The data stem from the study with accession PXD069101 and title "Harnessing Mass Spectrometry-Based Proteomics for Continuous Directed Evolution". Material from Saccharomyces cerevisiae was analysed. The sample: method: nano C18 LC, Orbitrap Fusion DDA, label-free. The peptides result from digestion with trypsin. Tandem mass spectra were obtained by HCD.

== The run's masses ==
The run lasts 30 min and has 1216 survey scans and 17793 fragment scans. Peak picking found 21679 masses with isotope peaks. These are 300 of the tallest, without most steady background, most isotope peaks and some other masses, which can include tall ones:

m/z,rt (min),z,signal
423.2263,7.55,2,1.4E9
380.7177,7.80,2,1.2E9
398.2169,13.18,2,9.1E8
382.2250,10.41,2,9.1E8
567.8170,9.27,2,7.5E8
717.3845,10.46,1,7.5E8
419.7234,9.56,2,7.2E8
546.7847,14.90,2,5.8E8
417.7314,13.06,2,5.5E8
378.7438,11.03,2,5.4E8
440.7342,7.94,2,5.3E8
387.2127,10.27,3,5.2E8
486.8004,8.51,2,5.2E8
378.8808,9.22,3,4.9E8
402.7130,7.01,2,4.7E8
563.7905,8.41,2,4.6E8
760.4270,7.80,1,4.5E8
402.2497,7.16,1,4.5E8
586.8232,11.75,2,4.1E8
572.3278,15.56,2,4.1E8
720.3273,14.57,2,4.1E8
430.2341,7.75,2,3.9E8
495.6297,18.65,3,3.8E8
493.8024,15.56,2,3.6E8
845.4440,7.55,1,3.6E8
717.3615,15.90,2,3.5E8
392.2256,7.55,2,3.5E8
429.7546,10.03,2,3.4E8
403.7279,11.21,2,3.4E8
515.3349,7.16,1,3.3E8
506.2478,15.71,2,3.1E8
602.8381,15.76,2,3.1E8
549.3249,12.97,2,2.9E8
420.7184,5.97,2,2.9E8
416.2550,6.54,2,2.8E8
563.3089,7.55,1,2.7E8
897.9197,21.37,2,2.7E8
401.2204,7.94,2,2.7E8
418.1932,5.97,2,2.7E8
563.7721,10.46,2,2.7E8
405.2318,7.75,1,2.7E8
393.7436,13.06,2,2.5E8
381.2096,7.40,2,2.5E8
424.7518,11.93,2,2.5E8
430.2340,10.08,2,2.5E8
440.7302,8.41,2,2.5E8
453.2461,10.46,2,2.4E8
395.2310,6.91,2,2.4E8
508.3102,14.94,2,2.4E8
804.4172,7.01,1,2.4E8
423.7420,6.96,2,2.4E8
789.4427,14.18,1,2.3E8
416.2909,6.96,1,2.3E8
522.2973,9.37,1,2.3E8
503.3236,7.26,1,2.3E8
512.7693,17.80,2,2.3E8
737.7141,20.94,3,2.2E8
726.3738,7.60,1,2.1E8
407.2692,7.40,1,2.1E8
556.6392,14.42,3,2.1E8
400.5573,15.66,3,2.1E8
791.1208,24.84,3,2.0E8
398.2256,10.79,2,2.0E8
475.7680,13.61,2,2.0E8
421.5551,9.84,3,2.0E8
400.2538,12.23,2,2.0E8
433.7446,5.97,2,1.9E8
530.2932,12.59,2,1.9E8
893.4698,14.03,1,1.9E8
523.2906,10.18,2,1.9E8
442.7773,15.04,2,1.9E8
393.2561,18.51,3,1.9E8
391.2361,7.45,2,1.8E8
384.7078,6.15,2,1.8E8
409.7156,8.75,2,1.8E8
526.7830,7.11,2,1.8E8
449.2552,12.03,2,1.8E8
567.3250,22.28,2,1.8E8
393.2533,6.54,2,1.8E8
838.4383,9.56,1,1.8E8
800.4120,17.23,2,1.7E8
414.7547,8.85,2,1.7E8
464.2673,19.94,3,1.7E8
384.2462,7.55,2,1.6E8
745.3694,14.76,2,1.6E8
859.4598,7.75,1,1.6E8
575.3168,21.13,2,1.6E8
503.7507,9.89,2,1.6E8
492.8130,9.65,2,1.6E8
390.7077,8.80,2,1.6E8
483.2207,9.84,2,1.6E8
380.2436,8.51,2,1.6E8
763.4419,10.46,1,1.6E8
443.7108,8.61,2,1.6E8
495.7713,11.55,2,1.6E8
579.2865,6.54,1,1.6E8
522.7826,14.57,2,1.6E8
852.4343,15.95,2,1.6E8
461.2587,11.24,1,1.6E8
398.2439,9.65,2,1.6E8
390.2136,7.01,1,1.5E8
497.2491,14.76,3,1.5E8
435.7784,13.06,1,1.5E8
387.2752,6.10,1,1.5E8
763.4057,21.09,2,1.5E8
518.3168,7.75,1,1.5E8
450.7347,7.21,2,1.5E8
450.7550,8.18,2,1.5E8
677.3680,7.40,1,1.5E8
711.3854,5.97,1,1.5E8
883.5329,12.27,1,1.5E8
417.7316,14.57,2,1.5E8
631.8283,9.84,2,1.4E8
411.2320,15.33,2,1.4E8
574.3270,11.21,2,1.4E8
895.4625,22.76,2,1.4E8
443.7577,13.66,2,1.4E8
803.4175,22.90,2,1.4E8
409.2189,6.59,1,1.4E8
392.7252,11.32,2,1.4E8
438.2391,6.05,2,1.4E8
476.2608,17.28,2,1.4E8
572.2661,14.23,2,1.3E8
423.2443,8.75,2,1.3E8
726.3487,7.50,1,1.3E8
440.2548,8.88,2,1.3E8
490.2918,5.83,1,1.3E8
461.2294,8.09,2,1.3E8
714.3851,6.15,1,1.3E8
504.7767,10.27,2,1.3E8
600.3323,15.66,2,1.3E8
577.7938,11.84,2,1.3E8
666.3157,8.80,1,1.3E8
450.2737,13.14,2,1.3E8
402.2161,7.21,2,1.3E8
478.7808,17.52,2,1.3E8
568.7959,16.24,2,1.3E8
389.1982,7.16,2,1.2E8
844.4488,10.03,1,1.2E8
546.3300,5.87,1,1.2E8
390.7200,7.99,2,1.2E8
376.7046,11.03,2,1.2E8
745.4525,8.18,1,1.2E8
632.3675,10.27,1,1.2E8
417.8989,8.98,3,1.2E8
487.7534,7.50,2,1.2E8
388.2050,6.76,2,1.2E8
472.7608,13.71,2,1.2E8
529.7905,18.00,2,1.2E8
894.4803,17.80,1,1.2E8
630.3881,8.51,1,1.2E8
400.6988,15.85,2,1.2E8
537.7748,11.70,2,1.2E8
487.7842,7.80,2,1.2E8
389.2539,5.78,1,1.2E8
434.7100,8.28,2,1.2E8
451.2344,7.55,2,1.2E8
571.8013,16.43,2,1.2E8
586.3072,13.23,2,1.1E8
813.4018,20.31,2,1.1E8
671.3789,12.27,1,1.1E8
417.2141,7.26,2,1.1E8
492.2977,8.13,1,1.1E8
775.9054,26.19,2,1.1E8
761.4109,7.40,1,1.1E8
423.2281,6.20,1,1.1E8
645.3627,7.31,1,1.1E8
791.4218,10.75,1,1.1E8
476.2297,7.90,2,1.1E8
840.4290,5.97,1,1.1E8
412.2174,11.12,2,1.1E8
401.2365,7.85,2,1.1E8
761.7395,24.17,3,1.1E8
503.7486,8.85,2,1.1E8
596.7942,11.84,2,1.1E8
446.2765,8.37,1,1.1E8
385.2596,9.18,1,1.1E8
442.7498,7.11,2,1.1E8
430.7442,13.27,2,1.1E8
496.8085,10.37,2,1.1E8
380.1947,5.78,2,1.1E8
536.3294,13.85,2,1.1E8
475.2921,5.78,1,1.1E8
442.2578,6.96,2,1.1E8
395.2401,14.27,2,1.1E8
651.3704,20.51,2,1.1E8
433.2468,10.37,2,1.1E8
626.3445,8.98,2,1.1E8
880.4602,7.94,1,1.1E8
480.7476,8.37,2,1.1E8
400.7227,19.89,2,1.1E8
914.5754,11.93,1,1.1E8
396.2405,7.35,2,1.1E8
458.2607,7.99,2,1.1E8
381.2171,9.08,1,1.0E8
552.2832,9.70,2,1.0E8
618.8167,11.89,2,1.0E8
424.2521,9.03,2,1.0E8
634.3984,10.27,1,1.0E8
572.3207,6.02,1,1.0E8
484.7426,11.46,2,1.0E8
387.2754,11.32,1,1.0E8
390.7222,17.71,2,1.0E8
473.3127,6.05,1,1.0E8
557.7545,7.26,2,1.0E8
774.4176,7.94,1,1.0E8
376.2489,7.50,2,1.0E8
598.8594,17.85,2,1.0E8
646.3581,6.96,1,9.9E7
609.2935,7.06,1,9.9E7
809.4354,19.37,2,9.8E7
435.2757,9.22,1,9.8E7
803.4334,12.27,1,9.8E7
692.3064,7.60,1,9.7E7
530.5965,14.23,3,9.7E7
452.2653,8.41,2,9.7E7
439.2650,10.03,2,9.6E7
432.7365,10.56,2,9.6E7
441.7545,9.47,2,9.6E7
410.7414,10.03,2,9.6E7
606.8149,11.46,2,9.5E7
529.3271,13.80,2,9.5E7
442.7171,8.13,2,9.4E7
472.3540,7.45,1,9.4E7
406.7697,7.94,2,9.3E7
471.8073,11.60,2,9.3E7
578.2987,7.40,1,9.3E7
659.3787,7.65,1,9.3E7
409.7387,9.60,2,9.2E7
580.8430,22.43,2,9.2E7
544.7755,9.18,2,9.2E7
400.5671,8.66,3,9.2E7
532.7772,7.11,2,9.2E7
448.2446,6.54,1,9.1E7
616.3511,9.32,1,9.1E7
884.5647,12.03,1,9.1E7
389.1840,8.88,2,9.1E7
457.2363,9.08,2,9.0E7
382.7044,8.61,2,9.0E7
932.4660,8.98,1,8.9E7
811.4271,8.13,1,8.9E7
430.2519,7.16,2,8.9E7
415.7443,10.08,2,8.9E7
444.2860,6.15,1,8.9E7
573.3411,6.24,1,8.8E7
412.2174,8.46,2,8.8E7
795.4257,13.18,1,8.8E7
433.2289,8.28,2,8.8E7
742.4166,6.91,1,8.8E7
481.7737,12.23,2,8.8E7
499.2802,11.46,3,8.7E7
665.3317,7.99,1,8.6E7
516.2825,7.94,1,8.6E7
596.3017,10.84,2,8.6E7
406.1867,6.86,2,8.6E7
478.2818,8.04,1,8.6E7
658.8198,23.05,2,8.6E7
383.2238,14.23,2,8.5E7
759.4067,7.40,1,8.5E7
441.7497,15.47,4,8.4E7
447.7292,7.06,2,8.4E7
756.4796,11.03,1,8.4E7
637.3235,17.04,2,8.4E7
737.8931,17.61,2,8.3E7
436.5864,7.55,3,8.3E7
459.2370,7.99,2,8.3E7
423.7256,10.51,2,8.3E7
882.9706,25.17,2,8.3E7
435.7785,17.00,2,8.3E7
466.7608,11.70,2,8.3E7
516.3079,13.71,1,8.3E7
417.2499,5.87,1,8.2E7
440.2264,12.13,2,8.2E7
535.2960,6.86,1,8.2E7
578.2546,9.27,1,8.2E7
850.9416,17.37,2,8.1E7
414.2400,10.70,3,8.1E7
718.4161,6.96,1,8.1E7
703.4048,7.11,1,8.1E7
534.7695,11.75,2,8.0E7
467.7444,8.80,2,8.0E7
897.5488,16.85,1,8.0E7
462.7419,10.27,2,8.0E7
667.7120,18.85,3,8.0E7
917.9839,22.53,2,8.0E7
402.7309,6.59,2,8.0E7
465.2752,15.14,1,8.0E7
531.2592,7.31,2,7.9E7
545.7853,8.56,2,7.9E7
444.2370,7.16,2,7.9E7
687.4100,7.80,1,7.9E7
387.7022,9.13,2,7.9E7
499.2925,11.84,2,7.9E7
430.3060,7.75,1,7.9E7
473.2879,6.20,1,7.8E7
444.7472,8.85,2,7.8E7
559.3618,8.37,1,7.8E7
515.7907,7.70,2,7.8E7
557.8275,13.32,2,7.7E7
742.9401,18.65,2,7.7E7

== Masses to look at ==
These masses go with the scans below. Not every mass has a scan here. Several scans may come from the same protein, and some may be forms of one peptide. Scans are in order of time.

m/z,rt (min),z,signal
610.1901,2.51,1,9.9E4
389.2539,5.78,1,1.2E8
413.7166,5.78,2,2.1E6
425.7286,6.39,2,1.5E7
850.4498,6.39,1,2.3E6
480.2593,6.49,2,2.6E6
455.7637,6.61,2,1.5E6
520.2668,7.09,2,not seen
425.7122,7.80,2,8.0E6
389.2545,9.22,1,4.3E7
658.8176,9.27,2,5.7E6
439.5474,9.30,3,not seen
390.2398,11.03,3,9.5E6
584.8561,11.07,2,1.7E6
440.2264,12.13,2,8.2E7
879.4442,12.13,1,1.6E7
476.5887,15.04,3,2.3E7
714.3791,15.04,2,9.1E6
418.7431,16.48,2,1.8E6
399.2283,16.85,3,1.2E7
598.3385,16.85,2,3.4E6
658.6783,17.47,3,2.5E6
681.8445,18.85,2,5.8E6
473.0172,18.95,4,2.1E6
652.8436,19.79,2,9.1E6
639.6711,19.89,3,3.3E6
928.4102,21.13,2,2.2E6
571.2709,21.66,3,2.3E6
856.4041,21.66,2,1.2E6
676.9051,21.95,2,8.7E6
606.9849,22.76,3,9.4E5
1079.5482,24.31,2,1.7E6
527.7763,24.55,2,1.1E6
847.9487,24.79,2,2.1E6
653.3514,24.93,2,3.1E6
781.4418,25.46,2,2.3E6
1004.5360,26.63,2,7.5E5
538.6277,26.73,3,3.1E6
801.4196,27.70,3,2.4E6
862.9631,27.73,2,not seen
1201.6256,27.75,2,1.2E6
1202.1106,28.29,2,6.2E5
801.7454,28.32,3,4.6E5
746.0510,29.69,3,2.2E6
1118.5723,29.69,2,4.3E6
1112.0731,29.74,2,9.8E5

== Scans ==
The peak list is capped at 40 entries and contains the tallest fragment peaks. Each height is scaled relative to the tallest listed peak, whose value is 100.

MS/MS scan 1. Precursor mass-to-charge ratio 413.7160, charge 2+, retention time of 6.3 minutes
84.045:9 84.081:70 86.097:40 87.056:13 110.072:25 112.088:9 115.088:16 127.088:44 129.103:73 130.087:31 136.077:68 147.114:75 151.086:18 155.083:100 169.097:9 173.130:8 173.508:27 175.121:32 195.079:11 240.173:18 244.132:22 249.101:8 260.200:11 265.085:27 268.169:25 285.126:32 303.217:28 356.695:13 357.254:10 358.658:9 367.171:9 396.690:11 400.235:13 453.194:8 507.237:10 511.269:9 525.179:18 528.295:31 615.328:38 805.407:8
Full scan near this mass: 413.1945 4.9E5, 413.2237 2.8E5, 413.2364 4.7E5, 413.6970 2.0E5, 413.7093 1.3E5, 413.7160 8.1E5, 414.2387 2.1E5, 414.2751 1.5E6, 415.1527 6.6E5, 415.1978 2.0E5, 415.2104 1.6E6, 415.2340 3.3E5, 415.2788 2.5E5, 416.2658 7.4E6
Leading candidate: NPSQRPQ, probability 90%
Ions assigned:
y5	615.328
y4	528.295
y2	244.132
y3	400.235
a1	87.056
y6^2+	356.695
b2-NH3	195.079
y4-NH3	511.269
imm(R-NH3)	112.088
imm(Q-NH3)	84.045

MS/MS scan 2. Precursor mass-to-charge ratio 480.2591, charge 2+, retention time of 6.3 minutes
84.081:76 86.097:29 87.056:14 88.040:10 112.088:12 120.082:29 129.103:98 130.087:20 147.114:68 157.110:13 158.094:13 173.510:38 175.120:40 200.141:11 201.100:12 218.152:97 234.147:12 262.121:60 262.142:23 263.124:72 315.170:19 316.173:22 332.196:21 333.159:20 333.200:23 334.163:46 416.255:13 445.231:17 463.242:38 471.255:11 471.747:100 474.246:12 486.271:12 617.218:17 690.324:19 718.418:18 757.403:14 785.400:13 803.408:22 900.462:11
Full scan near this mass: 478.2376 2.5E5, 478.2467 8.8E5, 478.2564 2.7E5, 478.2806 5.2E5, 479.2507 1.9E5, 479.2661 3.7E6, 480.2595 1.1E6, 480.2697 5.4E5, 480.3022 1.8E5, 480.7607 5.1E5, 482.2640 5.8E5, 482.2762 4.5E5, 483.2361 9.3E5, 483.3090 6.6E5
Leading candidate: RISENGQR, probability 99%
Ions assigned:
parent-NH3^2+	471.747
y1	175.120
imm(L/I)	86.097
y7	803.408
y6	690.324
imm(N)	87.056
a7	757.403
b7	785.400
y1-NH3	158.094
y1-H2O	157.110
b4	486.271
y4	474.246
imm(R-NH3)	112.088
parent-H2O^2+	471.255

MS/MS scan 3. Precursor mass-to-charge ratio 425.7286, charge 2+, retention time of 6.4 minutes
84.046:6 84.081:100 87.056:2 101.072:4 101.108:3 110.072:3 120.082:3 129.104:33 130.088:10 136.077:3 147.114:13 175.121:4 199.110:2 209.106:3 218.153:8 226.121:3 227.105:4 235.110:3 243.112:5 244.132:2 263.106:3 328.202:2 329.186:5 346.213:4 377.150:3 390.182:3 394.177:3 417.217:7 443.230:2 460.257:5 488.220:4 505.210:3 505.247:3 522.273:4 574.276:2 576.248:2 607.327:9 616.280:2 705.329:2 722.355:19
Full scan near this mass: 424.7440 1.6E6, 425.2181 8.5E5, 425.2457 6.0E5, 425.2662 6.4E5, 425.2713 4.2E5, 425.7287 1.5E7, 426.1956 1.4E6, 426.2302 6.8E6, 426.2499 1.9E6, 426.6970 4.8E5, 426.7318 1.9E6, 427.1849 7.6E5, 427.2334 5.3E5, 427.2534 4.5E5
Leading candidate: KDFNQAK, probability 99%
Ions assigned:
imm(K-NH3)	84.081
y1-H2O	129.104
y6	722.355
y1	147.114
y1-NH3	130.088
y5	607.327
y2	218.153
parent-NH3^2+	417.217
imm(Q-NH3)	84.046
y4	460.257
y3-NH3	329.186
imm(Q)	101.072
b4-NH3	488.220
b2-NH3	227.105
y3	346.213
internal DFN	377.150
imm(F)	120.082
a1	101.108
internal DFNQ	505.210
b4	505.247
internal FNQ	390.182
b2-H2O	226.121
y6-NH3	705.329
b5-NH3	616.280
y3-H2O	328.202
imm(N)	87.056
b2	244.132
y4-NH3	443.230

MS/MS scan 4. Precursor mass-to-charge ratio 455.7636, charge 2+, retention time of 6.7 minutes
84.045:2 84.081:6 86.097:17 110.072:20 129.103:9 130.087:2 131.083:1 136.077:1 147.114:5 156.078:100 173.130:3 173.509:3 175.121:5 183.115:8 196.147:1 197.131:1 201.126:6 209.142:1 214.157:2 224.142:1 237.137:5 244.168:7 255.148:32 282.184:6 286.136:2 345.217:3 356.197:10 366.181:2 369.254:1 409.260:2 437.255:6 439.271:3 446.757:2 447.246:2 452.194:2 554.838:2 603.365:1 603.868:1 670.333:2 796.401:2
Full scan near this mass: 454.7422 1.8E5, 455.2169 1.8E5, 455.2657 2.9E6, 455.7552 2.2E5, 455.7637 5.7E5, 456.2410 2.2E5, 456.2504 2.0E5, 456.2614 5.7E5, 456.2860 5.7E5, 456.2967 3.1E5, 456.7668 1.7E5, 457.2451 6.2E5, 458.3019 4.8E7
Leading candidate: no reliable match

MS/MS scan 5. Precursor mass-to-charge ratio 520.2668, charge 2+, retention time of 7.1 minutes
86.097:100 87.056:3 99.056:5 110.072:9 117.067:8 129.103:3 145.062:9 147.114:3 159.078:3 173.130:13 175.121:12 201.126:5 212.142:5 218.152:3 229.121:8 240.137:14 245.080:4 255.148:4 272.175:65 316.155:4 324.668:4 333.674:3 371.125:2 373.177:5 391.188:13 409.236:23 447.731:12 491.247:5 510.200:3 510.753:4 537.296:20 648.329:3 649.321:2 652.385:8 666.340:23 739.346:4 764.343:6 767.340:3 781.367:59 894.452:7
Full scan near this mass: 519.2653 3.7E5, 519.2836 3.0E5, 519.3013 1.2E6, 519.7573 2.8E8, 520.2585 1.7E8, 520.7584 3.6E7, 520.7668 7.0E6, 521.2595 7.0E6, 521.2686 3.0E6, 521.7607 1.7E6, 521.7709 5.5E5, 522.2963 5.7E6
Leading candidate: TGNDPSHIAK, probability 90%
Ions assigned:
imm(L/I)	86.097
imm(H)	110.072
y6	652.385
y2-NH3	201.126
b2	159.078
y1	147.114
imm(N)	87.056
y2	218.152
y1-H2O	129.103
b4-NH3	371.125

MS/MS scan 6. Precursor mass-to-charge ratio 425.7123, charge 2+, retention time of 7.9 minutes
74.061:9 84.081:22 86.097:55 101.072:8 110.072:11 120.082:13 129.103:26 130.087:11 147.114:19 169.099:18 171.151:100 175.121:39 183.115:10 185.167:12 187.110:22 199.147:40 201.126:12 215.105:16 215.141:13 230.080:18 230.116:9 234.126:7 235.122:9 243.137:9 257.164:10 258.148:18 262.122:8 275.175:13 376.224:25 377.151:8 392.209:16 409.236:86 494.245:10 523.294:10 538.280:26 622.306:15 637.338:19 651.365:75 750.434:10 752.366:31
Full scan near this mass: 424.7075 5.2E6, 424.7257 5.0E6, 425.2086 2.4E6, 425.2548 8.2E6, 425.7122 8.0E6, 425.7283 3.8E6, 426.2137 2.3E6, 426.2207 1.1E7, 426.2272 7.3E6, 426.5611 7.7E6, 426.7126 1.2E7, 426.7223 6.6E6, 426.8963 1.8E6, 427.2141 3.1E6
Leading candidate: EVGASMTR, probability 90%
Ions assigned:
y1	175.121
a3	258.148
y6	622.306
a2	201.126
y4	494.245
imm(T)	74.061

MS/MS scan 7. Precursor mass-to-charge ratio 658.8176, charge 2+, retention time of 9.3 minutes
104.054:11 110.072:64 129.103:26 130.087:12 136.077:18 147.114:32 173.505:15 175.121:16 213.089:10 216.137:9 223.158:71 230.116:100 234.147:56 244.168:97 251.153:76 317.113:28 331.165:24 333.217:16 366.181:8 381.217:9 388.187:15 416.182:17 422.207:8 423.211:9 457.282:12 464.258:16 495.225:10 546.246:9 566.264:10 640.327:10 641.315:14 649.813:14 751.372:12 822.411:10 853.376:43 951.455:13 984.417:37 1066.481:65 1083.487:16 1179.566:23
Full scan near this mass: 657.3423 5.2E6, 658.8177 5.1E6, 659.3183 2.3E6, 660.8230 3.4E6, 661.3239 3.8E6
Leading candidate: HLDEATGEMVSK, probability 99%
Ions assigned:
internal ATG	230.116
b2	251.153
a2	223.158
y10	1066.481
imm(H)	110.072
y2	234.147
b8	853.376
b9	984.417
y1	147.114
y1-H2O	129.103
y11	1179.566
b10	1083.487
y3	333.217
y4	464.258
parent-H2O^2+	649.813
y9	951.455
y7	751.372
y1-NH3	130.087
imm(M)	104.054
b5	566.264
b4	495.225
y8	822.411
y2-H2O	216.137
b3	366.181

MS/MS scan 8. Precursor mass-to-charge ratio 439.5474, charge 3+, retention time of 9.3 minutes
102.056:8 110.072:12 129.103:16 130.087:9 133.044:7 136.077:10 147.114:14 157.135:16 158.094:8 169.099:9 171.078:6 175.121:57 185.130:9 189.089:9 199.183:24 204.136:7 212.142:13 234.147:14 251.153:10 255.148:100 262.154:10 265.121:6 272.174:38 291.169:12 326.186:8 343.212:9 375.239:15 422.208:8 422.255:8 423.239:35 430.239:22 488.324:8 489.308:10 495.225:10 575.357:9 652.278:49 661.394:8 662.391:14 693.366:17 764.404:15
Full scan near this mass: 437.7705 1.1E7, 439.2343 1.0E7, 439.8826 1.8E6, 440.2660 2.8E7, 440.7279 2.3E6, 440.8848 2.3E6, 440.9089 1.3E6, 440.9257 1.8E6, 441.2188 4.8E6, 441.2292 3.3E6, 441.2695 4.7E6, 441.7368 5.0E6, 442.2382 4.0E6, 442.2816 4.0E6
Same neutral mass as scan 7, at another charge and at about the same time. Shared peaks include that scan's b2, b4, y1 and y2.
Leading candidate: HLDEATGEMVSK, probability 70%; none of these, probability 30%
Ions assigned:
y1-H2O	129.103
y2	234.147
y1	147.114
imm(H)	110.072
b4	495.225
b2	251.153
y1-NH3	130.087
imm(E)	102.056

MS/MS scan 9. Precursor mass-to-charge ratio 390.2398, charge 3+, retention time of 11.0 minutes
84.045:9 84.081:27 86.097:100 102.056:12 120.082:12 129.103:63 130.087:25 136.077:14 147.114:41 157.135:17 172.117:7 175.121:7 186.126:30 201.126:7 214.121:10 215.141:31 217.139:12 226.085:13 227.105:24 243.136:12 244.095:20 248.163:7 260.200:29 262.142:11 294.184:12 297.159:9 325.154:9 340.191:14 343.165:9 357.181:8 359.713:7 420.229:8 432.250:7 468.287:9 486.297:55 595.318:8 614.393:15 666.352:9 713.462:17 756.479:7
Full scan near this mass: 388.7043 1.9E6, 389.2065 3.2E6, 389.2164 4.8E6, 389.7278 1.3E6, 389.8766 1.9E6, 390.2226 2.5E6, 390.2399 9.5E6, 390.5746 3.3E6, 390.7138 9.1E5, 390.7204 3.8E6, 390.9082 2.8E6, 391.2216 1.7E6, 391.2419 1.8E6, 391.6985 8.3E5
Leading candidate: LENVVKPEIK, probability 99%
Ions assigned:
imm(L/I)	86.097
y1-H2O	129.103
y4	486.297
y1	147.114
a2	215.141
internal NV-CO	186.126
y2	260.200
imm(K-NH3)	84.081
y1-NH3	130.087
internal PE	227.105
internal EN	244.095
y6	713.462
y5	614.393
internal PEI	340.191
internal EN-H2O	226.085
imm(E)	102.056
b2	243.136
internal NV	214.121
y4-H2O	468.287
internal ENV-H2O	325.154
internal ENV	343.165
imm(E-H2O)	84.045
b3	357.181

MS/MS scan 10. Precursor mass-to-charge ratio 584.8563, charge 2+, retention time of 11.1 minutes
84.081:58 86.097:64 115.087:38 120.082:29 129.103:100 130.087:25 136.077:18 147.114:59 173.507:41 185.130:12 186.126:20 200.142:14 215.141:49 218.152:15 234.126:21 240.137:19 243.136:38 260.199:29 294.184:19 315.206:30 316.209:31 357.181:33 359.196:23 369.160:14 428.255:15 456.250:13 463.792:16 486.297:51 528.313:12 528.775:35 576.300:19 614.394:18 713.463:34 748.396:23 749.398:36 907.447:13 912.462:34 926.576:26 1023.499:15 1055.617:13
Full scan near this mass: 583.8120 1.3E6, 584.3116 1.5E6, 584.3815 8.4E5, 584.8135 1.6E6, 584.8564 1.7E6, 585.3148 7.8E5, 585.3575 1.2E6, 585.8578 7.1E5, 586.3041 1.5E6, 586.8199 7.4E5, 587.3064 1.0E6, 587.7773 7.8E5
Same neutral mass as scan 9, in a different charge state and at about the same time. Recurring here: that scan's b2, b3, y1, y2, y4, y5 and y6.
Leading candidate: LENVVKPEIK, probability 99%
Ions assigned:
y1-H2O	129.103
imm(L/I)	86.097
y1	147.114
imm(K-NH3)	84.081
y4	486.297
a2	215.141
b2	243.136
y6	713.463
b3	357.181
y2	260.199
y8	926.576
y1-NH3	130.087
y5	614.394
y8^2+	463.792
a4	428.255
b4	456.250
y9	1055.617
y9^2+	528.313

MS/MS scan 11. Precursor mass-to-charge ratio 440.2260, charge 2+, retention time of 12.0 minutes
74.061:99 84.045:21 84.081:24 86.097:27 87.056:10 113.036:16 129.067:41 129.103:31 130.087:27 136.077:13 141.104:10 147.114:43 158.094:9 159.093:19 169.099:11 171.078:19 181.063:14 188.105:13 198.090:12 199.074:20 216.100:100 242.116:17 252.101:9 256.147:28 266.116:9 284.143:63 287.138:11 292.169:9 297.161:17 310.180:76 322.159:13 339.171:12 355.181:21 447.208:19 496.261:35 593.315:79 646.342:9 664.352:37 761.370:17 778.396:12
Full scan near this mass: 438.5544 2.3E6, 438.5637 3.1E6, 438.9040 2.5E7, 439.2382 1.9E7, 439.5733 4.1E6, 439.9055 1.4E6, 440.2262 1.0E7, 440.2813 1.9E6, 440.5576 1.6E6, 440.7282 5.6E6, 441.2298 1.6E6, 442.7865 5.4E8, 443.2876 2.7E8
Leading candidate: TNAPWYK, probability 99%
Ions assigned:
b2	216.100
a1	74.061
y4	593.315
y2	310.180
internal PW	284.143
y1	147.114
y5	664.352
y3	496.261
y1-H2O	129.103
internal PW-CO	256.147
y1-NH3	130.087
imm(K-NH3)	84.081
internal APW	355.181
b2-NH3	199.074
internal PWY	447.208
imm(W)	159.093
y6-NH3	761.370
y4^2+	297.161
a2	188.105
imm(Y)	136.077
b2-H2O	198.090
y6	778.396
internal AP	169.099
b3	287.138
imm(N)	87.056
internal AP-CO	141.104
y2-H2O	292.169

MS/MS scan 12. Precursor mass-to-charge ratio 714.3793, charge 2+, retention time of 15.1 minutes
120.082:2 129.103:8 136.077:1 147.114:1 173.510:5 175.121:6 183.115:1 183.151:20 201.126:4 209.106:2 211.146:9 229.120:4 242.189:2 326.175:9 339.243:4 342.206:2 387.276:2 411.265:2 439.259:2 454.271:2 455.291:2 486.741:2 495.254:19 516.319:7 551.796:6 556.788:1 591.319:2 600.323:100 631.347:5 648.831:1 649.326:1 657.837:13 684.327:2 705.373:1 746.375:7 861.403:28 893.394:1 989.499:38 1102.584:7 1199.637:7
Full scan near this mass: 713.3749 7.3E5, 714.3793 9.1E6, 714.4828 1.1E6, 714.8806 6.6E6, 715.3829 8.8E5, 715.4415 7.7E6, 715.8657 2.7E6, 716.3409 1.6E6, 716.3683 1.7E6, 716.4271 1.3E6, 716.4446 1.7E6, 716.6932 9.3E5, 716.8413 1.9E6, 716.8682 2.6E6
Leading candidate: LDPIKDDDELVR, probability 99%
Ions assigned:
y10^2+	600.323
y8	989.499
y7	861.403
internal PI-CO	183.151
y8^2+	495.254
y11^2+	657.837
internal PI	211.146
b3	326.175
y10	1199.637
y4	516.319
y6	746.375
y9	1102.584
y9^2+	551.796
y1	175.121
y5	631.347
a2	201.126
internal PIK	339.243
b2	229.120
y3	387.276
y8-NH3^2+	486.741
a4	411.265
internal PIKDDD	684.327
internal DPIK	454.271
y10-H2O^2+	591.319
internal ELV	342.206
b4	439.259
internal IK	242.189
y11-NH3^2+	649.326
y11-H2O^2+	648.831
parent-H2O^2+	705.373

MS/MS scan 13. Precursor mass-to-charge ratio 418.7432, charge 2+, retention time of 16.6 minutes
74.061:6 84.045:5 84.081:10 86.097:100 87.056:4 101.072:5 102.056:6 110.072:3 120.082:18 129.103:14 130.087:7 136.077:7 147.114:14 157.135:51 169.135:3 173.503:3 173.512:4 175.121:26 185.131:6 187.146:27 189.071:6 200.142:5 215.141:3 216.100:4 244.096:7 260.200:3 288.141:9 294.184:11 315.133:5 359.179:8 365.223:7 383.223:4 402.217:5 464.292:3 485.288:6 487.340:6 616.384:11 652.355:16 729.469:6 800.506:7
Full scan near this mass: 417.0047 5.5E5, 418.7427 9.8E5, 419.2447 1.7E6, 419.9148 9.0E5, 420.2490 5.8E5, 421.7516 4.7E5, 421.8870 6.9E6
Leading candidate: AIGMVAFK, probability 99%
Ions assigned:
imm(L/I)	86.097
a2	157.135
imm(F)	120.082
y6	652.355
y1	147.114
y1-H2O	129.103
y2	294.184
imm(K-NH3)	84.081
internal GMV	288.141
internal GMVA	359.179
y3	365.223
y1-NH3	130.087
b2	185.131
internal GM	189.071
y7^2+	383.223
y4	464.292

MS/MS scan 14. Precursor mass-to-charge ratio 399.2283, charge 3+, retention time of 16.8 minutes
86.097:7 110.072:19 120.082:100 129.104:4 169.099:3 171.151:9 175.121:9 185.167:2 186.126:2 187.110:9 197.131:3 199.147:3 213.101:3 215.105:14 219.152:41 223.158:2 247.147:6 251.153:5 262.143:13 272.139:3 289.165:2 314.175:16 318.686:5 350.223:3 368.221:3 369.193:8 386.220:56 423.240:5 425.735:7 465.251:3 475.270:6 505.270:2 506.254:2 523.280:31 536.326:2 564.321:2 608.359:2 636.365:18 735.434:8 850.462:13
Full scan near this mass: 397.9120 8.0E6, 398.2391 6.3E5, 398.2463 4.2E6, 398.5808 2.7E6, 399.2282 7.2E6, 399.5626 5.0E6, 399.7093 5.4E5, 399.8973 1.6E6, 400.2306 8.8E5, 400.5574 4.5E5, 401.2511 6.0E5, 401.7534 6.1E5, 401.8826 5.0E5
Leading candidate: FVVDVLHPNR, probability 99%
Ions assigned:
imm(F)	120.082
y3	386.220
a2	219.152
y4	523.280
imm(H)	110.072
y5	636.365
internal VVD	314.175
internal VD	215.105
y4^2+	262.143
y7	850.462
y1	175.121
internal VD-CO	187.110
internal VV-CO	171.151
y6	735.434
y3-NH3	369.193
y7^2+	425.735
imm(L/I)	86.097
b2	247.147
y8^2+	475.270
internal LH	251.153
y5^2+	318.686
y6^2+	368.221
y2-NH3	272.139
internal DVLH	465.251
internal VLH	350.223
internal VV	199.147
y2	289.165
internal LH-CO	223.158
y4-NH3	506.254
y4-H2O	505.270

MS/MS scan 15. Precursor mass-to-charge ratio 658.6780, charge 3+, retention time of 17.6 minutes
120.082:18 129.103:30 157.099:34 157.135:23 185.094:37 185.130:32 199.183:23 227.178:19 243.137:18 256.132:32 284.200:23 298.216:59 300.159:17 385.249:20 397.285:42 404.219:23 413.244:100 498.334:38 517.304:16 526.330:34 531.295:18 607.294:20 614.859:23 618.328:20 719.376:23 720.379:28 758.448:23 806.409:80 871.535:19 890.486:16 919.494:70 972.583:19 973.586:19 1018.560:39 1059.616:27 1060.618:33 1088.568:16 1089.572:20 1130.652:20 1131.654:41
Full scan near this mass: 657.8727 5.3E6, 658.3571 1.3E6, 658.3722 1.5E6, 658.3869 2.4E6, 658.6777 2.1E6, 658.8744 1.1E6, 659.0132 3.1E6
Leading candidate: MTAEKPDPTLAVIC(cam)GAATK, probability 60%; none of these, probability 40%
Ions assigned:
y1-H2O	129.103
y7	720.379
y6	607.294
y9	890.486

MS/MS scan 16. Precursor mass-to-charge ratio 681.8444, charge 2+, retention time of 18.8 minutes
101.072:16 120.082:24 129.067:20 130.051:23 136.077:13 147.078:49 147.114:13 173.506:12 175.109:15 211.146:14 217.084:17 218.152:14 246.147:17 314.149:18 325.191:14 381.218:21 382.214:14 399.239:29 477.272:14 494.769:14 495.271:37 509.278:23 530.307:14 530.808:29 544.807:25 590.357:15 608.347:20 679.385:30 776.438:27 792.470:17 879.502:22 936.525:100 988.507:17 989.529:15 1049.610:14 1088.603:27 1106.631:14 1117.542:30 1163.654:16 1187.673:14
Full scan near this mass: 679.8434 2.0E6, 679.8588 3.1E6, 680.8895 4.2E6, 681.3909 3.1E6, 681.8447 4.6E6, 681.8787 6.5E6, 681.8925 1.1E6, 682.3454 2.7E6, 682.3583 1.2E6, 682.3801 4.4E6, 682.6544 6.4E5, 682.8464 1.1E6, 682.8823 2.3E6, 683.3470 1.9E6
Leading candidate: FYVLHGDGVEVQ, probability 35%; none of these, probability 65%
Ions assigned:
y1	147.078
b10	1117.542
imm(F)	120.082
y1-NH3	130.051
y1-H2O	129.067
b9	988.507
y2	246.147
imm(Q)	101.072
a3	382.214
imm(Y)	136.077

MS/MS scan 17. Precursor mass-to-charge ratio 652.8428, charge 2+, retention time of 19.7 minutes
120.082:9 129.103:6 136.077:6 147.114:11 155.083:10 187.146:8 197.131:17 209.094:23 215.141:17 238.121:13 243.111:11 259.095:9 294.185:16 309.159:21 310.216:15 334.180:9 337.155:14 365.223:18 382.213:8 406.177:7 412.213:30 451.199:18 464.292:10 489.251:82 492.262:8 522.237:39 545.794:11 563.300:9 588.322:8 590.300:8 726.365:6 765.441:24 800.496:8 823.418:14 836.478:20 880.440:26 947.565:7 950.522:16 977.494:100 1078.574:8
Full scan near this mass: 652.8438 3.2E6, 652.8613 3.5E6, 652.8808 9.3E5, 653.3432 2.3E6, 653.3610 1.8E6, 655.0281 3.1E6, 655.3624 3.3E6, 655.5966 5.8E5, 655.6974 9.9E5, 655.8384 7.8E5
Relative to scan 13, the neutral mass is about 468.20 Da heavier. Recurring here: scan 13's y1, y2, y3 and y4.
Leading candidate: EPGANAIGMVAFK, probability 99%
Ions assigned:
b6-H2O	522.237
y7	765.441
b2-H2O	209.094
y8	836.478
y3	365.223
b5-H2O	451.199
y9	950.522
y2	294.185
b4-H2O	337.155
y1	147.114
internal GAN	243.111
y4	464.292
imm(F)	120.082
y11	1078.574
y12^2+	588.322
y1-H2O	129.103

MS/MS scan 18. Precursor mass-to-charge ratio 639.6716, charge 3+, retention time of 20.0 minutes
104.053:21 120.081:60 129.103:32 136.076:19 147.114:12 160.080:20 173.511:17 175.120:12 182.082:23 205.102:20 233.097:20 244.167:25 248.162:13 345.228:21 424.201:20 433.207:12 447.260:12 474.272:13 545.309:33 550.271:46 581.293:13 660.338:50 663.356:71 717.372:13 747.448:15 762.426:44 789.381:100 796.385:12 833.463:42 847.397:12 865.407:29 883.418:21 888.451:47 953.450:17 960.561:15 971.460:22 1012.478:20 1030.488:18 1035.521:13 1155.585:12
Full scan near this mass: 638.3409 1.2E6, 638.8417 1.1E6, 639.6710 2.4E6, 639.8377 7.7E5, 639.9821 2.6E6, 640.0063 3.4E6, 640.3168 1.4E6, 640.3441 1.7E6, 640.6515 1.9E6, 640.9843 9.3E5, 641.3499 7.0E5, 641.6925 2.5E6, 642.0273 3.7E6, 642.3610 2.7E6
Leading candidate: MTAEKPDPTLAVICGAATK, probability 99%
Ions assigned:
y7	663.356
y6	550.271
y8	762.426
y9	833.463
y1-H2O	129.103
b9	971.460
imm(M)	104.053
a2	205.102
b2	233.097
b9-H2O	953.450
y2	248.162
y1	147.114
b11	1155.585
y5	447.260

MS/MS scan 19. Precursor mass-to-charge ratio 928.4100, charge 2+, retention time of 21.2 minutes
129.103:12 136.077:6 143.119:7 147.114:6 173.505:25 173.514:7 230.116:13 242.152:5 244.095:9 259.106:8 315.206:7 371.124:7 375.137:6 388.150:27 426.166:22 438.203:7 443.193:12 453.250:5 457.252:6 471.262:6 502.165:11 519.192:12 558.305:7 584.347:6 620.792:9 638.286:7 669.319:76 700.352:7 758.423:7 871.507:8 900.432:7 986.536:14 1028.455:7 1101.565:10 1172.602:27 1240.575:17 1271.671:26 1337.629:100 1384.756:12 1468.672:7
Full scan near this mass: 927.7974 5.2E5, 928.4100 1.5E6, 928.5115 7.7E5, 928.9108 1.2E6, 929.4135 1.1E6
Leading candidate: SGNEMPPQDAEGWFYK, probability 99%
Ions assigned:
y11	1337.629
y11^2+	669.319
b4	388.150
y10	1240.575
y1-H2O	129.103
b5	519.192
b5-NH3	502.165
internal NE	244.095
y10^2+	620.792
b3	259.106
y5	700.352
internal PPQD	438.203
b4-NH3	371.124
y12	1468.672
internal PPQDAE	638.286
y7	900.432
y1	147.114
internal NEM	375.137
imm(Y)	136.077
y3	457.252

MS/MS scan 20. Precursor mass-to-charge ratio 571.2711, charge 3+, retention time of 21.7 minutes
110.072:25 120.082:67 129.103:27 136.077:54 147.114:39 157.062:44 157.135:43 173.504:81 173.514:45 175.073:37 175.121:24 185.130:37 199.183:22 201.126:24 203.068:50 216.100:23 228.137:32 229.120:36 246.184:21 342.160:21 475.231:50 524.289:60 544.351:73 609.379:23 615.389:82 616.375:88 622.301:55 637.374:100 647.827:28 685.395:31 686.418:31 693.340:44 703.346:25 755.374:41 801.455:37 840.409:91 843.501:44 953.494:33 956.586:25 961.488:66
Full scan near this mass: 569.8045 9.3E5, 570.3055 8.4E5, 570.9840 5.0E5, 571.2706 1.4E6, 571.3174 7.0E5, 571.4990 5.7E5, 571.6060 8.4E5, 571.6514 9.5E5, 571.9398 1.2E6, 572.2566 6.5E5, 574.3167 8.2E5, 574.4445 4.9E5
Leading candidate: SDSQFGHIFAFGENR, probability 99%
Ions assigned:
y7	840.409
imm(F)	120.082
y5	622.301
y4	475.231
b2	203.068
y6	693.340
y13^2+	755.374
a2	175.073
y8	953.494
y11^2+	647.827
y12-NH3^2+	703.346
imm(H)	110.072
y1	175.121
internal FGH	342.160

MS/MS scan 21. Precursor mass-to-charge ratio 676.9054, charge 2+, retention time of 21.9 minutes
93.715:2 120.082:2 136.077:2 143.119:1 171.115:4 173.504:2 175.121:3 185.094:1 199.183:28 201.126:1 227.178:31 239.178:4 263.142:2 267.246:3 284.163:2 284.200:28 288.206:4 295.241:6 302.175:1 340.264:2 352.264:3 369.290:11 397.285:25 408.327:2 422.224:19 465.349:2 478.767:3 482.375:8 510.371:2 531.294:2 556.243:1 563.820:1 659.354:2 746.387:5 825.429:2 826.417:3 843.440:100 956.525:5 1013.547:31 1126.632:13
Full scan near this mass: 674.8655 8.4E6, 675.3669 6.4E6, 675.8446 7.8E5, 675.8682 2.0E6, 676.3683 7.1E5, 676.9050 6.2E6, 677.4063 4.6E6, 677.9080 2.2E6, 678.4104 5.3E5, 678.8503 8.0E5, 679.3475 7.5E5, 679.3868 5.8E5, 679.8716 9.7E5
Leading candidate: LLIGLPSQNELR, probability 99%
Ions assigned:
y7	843.440
b2	227.178
y9	1013.547
internal LIG	284.200
a2	199.183
b4	397.285
y7^2+	422.224
y10	1126.632
a4	369.290
a5	482.375
y8	956.525
y6	746.387
y2	288.206
internal IG	171.115
y7-NH3	826.417
y8^2+	478.767
y1	175.121
b3	340.264
b5	510.371
y5	659.354
y7-H2O	825.429
y4	531.294
internal IG-CO	143.119
internal PSQNE	556.243
y10^2+	563.820
internal PS	185.094

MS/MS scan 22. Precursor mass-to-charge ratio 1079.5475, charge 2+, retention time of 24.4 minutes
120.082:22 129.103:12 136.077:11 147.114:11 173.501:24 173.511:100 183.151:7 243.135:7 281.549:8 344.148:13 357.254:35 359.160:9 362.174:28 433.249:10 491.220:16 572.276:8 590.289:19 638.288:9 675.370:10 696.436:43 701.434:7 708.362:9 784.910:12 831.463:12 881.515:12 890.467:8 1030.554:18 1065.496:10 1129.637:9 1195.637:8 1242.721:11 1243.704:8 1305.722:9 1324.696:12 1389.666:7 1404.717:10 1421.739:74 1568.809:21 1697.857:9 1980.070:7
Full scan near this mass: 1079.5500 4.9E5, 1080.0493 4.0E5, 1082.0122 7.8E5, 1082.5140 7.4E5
Leading candidate: FVDVEFPEENAGQPEIPLK, probability 99%
Ions assigned:
y13	1421.739
y6	696.436
y3	357.254
b3	362.174
imm(F)	120.082
y14	1568.809
b5	590.289
internal DVEF	491.220
internal DVE	344.148
y14^2+	784.910
y1-H2O	129.103
y8	881.515
y12	1324.696
y1	147.114
y13-NH3	1404.717
y15	1697.857
b5-H2O	572.276
y11	1195.637
internal EI	243.135

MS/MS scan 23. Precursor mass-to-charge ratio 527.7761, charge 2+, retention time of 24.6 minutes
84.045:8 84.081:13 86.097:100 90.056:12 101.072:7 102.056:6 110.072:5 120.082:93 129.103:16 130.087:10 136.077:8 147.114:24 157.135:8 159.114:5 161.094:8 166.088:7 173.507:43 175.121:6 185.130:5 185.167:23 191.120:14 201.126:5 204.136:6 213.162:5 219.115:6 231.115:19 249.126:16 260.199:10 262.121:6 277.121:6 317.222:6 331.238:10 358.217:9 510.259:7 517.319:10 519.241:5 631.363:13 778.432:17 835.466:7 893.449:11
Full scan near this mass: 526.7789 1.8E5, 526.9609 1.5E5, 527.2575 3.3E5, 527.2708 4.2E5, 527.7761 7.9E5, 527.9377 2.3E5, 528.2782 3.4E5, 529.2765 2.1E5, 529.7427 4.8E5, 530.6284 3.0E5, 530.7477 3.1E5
Leading candidate: EFFNWALK, probability 99%
Ions assigned:
imm(L/I)	86.097
imm(F)	120.082
y1	147.114
y6	778.432
a2	249.126
y1-H2O	129.103
y5	631.363
imm(K-NH3)	84.081
y4	517.319
y3	331.238
y1-NH3	130.087
y2	260.199
internal AL-CO	157.135
imm(E-H2O)	84.045
internal FN	262.121
b2	277.121
a1	102.056
internal AL	185.130
internal FNWA	519.241

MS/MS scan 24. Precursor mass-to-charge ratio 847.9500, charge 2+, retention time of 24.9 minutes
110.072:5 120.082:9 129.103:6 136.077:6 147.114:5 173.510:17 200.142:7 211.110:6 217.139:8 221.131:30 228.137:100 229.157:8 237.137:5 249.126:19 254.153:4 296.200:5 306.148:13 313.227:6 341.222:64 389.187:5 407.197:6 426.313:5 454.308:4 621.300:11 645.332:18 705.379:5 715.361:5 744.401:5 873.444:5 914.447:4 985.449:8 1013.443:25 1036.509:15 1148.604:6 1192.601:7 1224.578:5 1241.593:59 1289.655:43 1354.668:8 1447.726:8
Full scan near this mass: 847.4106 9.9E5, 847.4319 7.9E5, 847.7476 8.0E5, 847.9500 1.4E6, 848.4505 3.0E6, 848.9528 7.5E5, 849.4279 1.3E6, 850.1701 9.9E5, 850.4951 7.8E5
Leading candidate: LNILPTESEFNAHPL, probability 85%; none of these, probability 15%
Ions assigned:
b2	228.137
b3	341.222
y11	1241.593
y11^2+	621.300
imm(F)	120.082
y2	229.157
y12	1354.668
a2	200.142
a3	313.227
b2-NH3	211.110
a4	426.313
imm(H)	110.072
y11-NH3	1224.578
b4	454.308
y8	914.447

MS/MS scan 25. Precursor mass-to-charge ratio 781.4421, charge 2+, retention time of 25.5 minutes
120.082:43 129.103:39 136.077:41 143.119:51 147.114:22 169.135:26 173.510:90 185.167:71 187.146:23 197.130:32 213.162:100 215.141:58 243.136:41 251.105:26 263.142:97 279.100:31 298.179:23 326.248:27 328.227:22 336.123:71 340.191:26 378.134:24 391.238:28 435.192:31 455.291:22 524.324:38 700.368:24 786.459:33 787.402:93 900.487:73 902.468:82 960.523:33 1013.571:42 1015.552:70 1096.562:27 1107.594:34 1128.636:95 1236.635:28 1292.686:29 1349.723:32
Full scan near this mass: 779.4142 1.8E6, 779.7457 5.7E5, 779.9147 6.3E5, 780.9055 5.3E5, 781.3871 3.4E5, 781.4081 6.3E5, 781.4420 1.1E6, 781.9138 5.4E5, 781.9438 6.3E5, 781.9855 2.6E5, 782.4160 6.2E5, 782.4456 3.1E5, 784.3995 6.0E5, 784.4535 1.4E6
Leading candidate: VIIEFSSPNIAKPF, probability 99%
Ions assigned:
b2	213.162
y2	263.142
a2	185.167
imm(F)	120.082
internal PNIAK	524.324
y10	1107.594
y9	960.523
y7	786.459
y12	1349.723
y3	391.238
y11	1236.635
b3	326.248
b4	455.291

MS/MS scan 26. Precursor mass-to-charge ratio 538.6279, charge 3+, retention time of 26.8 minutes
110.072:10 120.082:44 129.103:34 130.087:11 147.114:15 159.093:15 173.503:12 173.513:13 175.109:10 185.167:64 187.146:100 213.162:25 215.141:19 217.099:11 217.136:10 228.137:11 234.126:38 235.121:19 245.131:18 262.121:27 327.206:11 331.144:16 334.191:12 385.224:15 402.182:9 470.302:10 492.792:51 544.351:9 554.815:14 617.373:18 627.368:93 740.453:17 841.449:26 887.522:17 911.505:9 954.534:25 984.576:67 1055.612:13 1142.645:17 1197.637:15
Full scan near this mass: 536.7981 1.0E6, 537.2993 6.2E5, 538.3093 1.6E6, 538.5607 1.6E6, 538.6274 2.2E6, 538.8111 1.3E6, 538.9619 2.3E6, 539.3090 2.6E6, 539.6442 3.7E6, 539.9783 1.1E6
Leading candidate: TITTGWLDDLITHK, probability 90%
Ions assigned:
a2	187.146
y1-H2O	129.103
y7	841.449
y8	954.534
b2	215.141
y1	147.114
y10	1197.637
y3	385.224
imm(W)	159.093
y1-NH3	130.087
imm(H)	110.072

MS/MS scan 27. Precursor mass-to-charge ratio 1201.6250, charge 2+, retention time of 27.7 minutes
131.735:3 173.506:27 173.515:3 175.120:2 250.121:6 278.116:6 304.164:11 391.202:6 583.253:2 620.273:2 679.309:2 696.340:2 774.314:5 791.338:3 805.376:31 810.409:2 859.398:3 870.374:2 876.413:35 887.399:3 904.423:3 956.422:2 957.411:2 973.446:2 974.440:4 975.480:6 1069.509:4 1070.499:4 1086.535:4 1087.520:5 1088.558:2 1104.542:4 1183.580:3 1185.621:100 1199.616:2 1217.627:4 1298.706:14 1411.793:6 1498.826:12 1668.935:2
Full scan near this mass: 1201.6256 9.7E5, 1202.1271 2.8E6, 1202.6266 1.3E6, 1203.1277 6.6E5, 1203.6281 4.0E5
Leading candidate: NYINDNGLSLIPLVAPSTTDER, probability 99%
Ions assigned:
y11	1185.621
y8	876.413
y7	805.376
y12	1298.706
y14	1498.826
y2	304.164
b2	278.116
a2	250.121
y9	975.480
y13	1411.793
b3	391.202
b7-NH3	774.314
b10-NH3	1087.520
b11	1217.627
b10	1104.542
b10-H2O	1086.535
b8-NH3	887.399
b8	904.423
b7	791.338
b11-H2O	1199.616
y10	1088.558
b5	620.273
y16	1668.935
y1	175.120
b9-H2O	973.446

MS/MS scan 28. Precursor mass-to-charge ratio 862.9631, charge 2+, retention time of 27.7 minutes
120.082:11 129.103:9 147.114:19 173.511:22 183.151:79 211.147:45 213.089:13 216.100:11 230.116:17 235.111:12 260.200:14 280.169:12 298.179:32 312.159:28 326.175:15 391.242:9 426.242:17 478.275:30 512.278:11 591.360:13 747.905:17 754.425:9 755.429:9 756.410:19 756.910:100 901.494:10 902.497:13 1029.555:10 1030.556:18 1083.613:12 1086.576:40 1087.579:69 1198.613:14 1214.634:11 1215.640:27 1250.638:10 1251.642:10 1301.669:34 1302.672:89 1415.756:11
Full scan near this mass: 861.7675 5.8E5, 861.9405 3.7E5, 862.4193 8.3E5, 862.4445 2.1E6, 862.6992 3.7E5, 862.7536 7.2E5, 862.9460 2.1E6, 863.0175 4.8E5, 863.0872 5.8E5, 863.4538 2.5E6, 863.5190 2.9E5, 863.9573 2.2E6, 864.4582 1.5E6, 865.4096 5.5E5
Leading candidate: no confident match

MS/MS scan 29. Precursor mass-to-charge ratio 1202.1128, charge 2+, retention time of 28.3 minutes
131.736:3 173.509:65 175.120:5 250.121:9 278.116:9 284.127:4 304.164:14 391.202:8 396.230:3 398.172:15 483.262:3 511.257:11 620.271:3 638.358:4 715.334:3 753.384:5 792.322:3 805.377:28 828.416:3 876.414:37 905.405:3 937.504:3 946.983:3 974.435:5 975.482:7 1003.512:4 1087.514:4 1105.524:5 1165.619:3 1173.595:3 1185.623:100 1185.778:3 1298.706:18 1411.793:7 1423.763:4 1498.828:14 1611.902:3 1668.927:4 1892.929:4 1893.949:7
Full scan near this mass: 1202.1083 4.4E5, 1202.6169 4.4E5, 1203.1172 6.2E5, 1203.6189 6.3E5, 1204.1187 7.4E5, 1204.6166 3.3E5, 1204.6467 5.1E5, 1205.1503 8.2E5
Against scan 27, this peptide measures about 0.98 Da heavier. Shared peaks include that scan's y7, y8, y9, y11, y12, y13, y14 and y16. Moved by the same mass: scan 27's b7 to 792.322, b8 to 905.405, b10 to 1105.524.
Leading candidate: NYINDN(deam)GLSLIPLVAPSTTDER, probability 98%
Ions assigned:
y11	1185.623
y8	876.414
y7	805.377
y12	1298.706
y2	304.164
y14	1498.828
a2	250.121
b2	278.116
b3	391.202
y13	1411.793
y9	975.482
y1	175.120
b9-H2O	974.435
b10	1105.524
b10-H2O	1087.514
y16	1668.927
b8	905.405
b5	620.271
y15	1611.902
b7	792.322

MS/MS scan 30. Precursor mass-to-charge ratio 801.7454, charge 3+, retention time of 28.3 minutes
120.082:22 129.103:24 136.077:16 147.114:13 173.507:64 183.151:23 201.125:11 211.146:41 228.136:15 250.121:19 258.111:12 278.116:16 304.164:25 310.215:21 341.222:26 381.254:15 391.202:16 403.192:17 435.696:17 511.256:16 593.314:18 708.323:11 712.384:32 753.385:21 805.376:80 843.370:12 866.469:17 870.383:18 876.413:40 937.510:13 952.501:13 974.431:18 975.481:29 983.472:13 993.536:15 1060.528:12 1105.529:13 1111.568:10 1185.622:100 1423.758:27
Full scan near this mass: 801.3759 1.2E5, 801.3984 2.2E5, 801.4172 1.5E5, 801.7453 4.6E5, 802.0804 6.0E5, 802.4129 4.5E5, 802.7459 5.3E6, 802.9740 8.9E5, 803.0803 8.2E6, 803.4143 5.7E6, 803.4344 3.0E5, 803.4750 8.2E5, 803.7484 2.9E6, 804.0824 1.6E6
The same neutral mass as scan 29, in a different charge state and at about the same time. Recurring here: that scan's b2, b3, b10, y2, y7, y8, y9 and y11.
Leading candidate: NYINDN(deam)GLSLIPLVAPSTTDER, probability 75%; NYIN(deam)DNGLSLIPLVAPSTTDER, probability 10%
These differ only in where the modification sits.
Ions assigned (best match):
y11	1185.622
y7	805.376
internal IP	211.146
y8	876.413
y9	975.481
y2	304.164
internal IP-CO	183.151
internal PLV	310.215
a2	250.121
y11^2+	593.314
b9-H2O	974.431
y7^2+	403.192
imm(Y)	136.077
b2	278.116
b3	391.202
internal IN	228.136
internal PLVA	381.254
b10	1105.529
y6	708.323
internal LS	201.125

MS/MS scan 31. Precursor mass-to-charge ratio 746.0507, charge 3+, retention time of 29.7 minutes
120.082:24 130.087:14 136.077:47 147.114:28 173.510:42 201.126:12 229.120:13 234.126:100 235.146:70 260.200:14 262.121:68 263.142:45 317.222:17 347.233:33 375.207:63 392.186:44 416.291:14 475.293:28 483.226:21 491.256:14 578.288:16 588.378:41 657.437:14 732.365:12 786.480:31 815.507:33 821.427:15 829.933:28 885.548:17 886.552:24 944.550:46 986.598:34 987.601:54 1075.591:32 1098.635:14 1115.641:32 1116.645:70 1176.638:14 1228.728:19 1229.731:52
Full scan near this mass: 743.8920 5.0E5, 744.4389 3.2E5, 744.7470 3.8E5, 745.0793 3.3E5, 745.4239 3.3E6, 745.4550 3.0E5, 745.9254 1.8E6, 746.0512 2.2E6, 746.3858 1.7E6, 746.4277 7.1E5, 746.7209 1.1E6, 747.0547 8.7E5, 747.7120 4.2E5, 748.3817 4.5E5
Leading candidate: YVEVSPGVNDTMENLLQSIK, probability 99%
Ions assigned:
a2	235.146
imm(Y)	136.077
y8	944.550
b2	263.142
b3	392.186
y5	588.378
y7	815.507
y3	347.233
y9	1075.591
y4	475.293
y1	147.114
y15^2+	829.933
internal PGVND	483.226
b5	578.288
y15-NH3^2+	821.427
b4	491.256
y10	1176.638
y1-NH3	130.087
y2	260.200
internal VE	229.120
b7	732.365
internal SI	201.126

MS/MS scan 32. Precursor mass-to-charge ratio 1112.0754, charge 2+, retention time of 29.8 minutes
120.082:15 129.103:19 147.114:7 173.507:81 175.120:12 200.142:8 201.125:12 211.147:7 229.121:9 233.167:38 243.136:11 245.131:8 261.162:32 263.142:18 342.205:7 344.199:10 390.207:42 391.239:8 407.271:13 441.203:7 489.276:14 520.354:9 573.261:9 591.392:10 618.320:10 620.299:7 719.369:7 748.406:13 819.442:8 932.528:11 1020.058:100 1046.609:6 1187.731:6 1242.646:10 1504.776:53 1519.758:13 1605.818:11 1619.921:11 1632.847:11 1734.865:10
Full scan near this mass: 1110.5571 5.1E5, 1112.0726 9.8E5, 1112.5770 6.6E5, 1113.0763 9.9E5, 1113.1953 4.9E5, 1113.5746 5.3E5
Leading candidate: FIEVETPMMNVIAGGATAKPF, probability 99%
Ions assigned:
y15	1504.776
b3	390.207
a2	233.167
b2	261.162
y2	263.142
imm(F)	120.082
b4	489.276
y8	748.406
internal EV-CO	201.125
y10	932.528
y16	1605.818
internal IE	243.136
y17	1734.865
b5	618.320
internal EV	229.121
internal PMMNV	573.261
y3	391.239
y2-H2O	245.131
internal AK	200.142
y9	819.442
b6	719.369
internal IEV	342.205

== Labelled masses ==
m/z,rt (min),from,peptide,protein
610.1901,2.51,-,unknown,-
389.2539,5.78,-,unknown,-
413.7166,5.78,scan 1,NPSQRPQ,RPS10B
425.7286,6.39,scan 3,KDFNQAK,RPS10B (or a close relative)
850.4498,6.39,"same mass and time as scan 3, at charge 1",KDFNQAK,RPS10B (or a close relative)
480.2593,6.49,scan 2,RISENGQR,RPS19A (or a close relative)
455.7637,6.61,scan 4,unknown,-
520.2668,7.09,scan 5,TGNDPSHIAK,PGI1
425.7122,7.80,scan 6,EVGASMTR,GFA1
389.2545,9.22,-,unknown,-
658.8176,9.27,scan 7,HLDEATGEMVSK,KRS1
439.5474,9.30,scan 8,HLDEATGEMVSK (uncertain),"KRS1, if the peptide is right"
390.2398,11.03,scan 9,LENVVKPEIK,ATP5
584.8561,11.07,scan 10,LENVVKPEIK,ATP5
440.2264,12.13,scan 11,TNAPWYK,TEF1
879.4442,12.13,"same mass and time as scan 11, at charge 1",TNAPWYK,TEF1
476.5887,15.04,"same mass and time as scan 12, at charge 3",LDPIKDDDELVR,MET13
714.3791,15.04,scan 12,LDPIKDDDELVR,MET13
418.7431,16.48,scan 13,AIGMVAFK,ACC1
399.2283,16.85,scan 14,FVVDVLHPNR,RPS24A
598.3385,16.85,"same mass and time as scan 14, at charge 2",FVVDVLHPNR,RPS24A
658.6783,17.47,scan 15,MTAEKPDPTLAVIC(cam)GAATK (uncertain),"ACC1, if the peptide is right"
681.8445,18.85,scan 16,FYVLHGDGVEVQ (only a guess),"KRS1, if the peptide is right"
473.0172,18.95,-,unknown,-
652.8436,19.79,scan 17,EPGANAIGMVAFK,ACC1
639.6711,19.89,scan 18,MTAEKPDPTLAVICGAATK,ACC1
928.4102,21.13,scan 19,SGNEMPPQDAEGWFYK,RPS19A (or a close relative)
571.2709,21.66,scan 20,SDSQFGHIFAFGENR,ACC1
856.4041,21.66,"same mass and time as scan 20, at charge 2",SDSQFGHIFAFGENR,ACC1
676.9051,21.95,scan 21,LLIGLPSQNELR,INO1
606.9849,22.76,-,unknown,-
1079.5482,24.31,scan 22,FVDVEFPEENAGQPEIPLK,GFA1
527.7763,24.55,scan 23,EFFNWALK,NMT1
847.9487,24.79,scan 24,LNILPTESEFNAHPL,MET13
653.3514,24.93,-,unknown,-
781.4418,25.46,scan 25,VIIEFSSPNIAKPF,YDR341C
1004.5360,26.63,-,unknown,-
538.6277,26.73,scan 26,TITTGWLDDLITHK,ACC1
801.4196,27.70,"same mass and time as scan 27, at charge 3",NYINDNGLSLIPLVAPSTTDER,TRP5
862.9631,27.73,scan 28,unknown,-
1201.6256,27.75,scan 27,NYINDNGLSLIPLVAPSTTDER,TRP5
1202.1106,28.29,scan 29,NYINDN(deam)GLSLIPLVAPSTTDER,TRP5
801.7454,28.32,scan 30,NYINDN(deam)GLSLIPLVAPSTTDER (site uncertain),TRP5
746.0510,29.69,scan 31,YVEVSPGVNDTMENLLQSIK,INO1
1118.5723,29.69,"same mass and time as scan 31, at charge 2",YVEVSPGVNDTMENLLQSIK,INO1
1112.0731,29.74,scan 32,FIEVETPMMNVIAGGATAKPF,KRS1

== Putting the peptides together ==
- Scans 1 and 3: 2 peptides of Small ribosomal subunit protein eS10B (RPS10B, P46784). These scans cover residues 25-31 and 96-102 of its 105 residues. 1 of the peptides could also come from a close relative.
- Scans 2 and 19: 2 peptides of Small ribosomal subunit protein eS19A (RPS19A, P07280). These scans cover residues 41-56 and 123-130 of its 144 residues. Each could also come from a close relative.
- Scans 6 and 22: 2 peptides of Glutamine--fructose-6-phosphate aminotransferase [isomerizing] (GFA1, P14742). These scans cover residues 215-233 and 328-335 of its 717 residues.
- Scans 7 and 32: 2 peptides of Lysine--tRNA ligase, cytoplasmic (KRS1, P15180). These scans cover residues 18-29 and 266-286 of its 591 residues. Scans 8 and 16 may belong here too.
- Scans 12 and 24: 2 peptides of Methylenetetrahydrofolate reductase 2 (MET13, P53128). These scans cover residues 245-256 and 297-311 of its 600 residues.
- Scans 13, 17, 18, 20 and 26: 5 peptides of Acetyl-CoA carboxylase (ACC1, Q00955). These scans cover residues 502-516, 556-588 and 1556-1568 of its 2233 residues. Scan 15 may belong here too.
- Scans 21 and 31: 2 peptides of Inositol-3-phosphate synthase (INO1, P11986). These scans cover residues 250-269 and 516-527 of its 533 residues.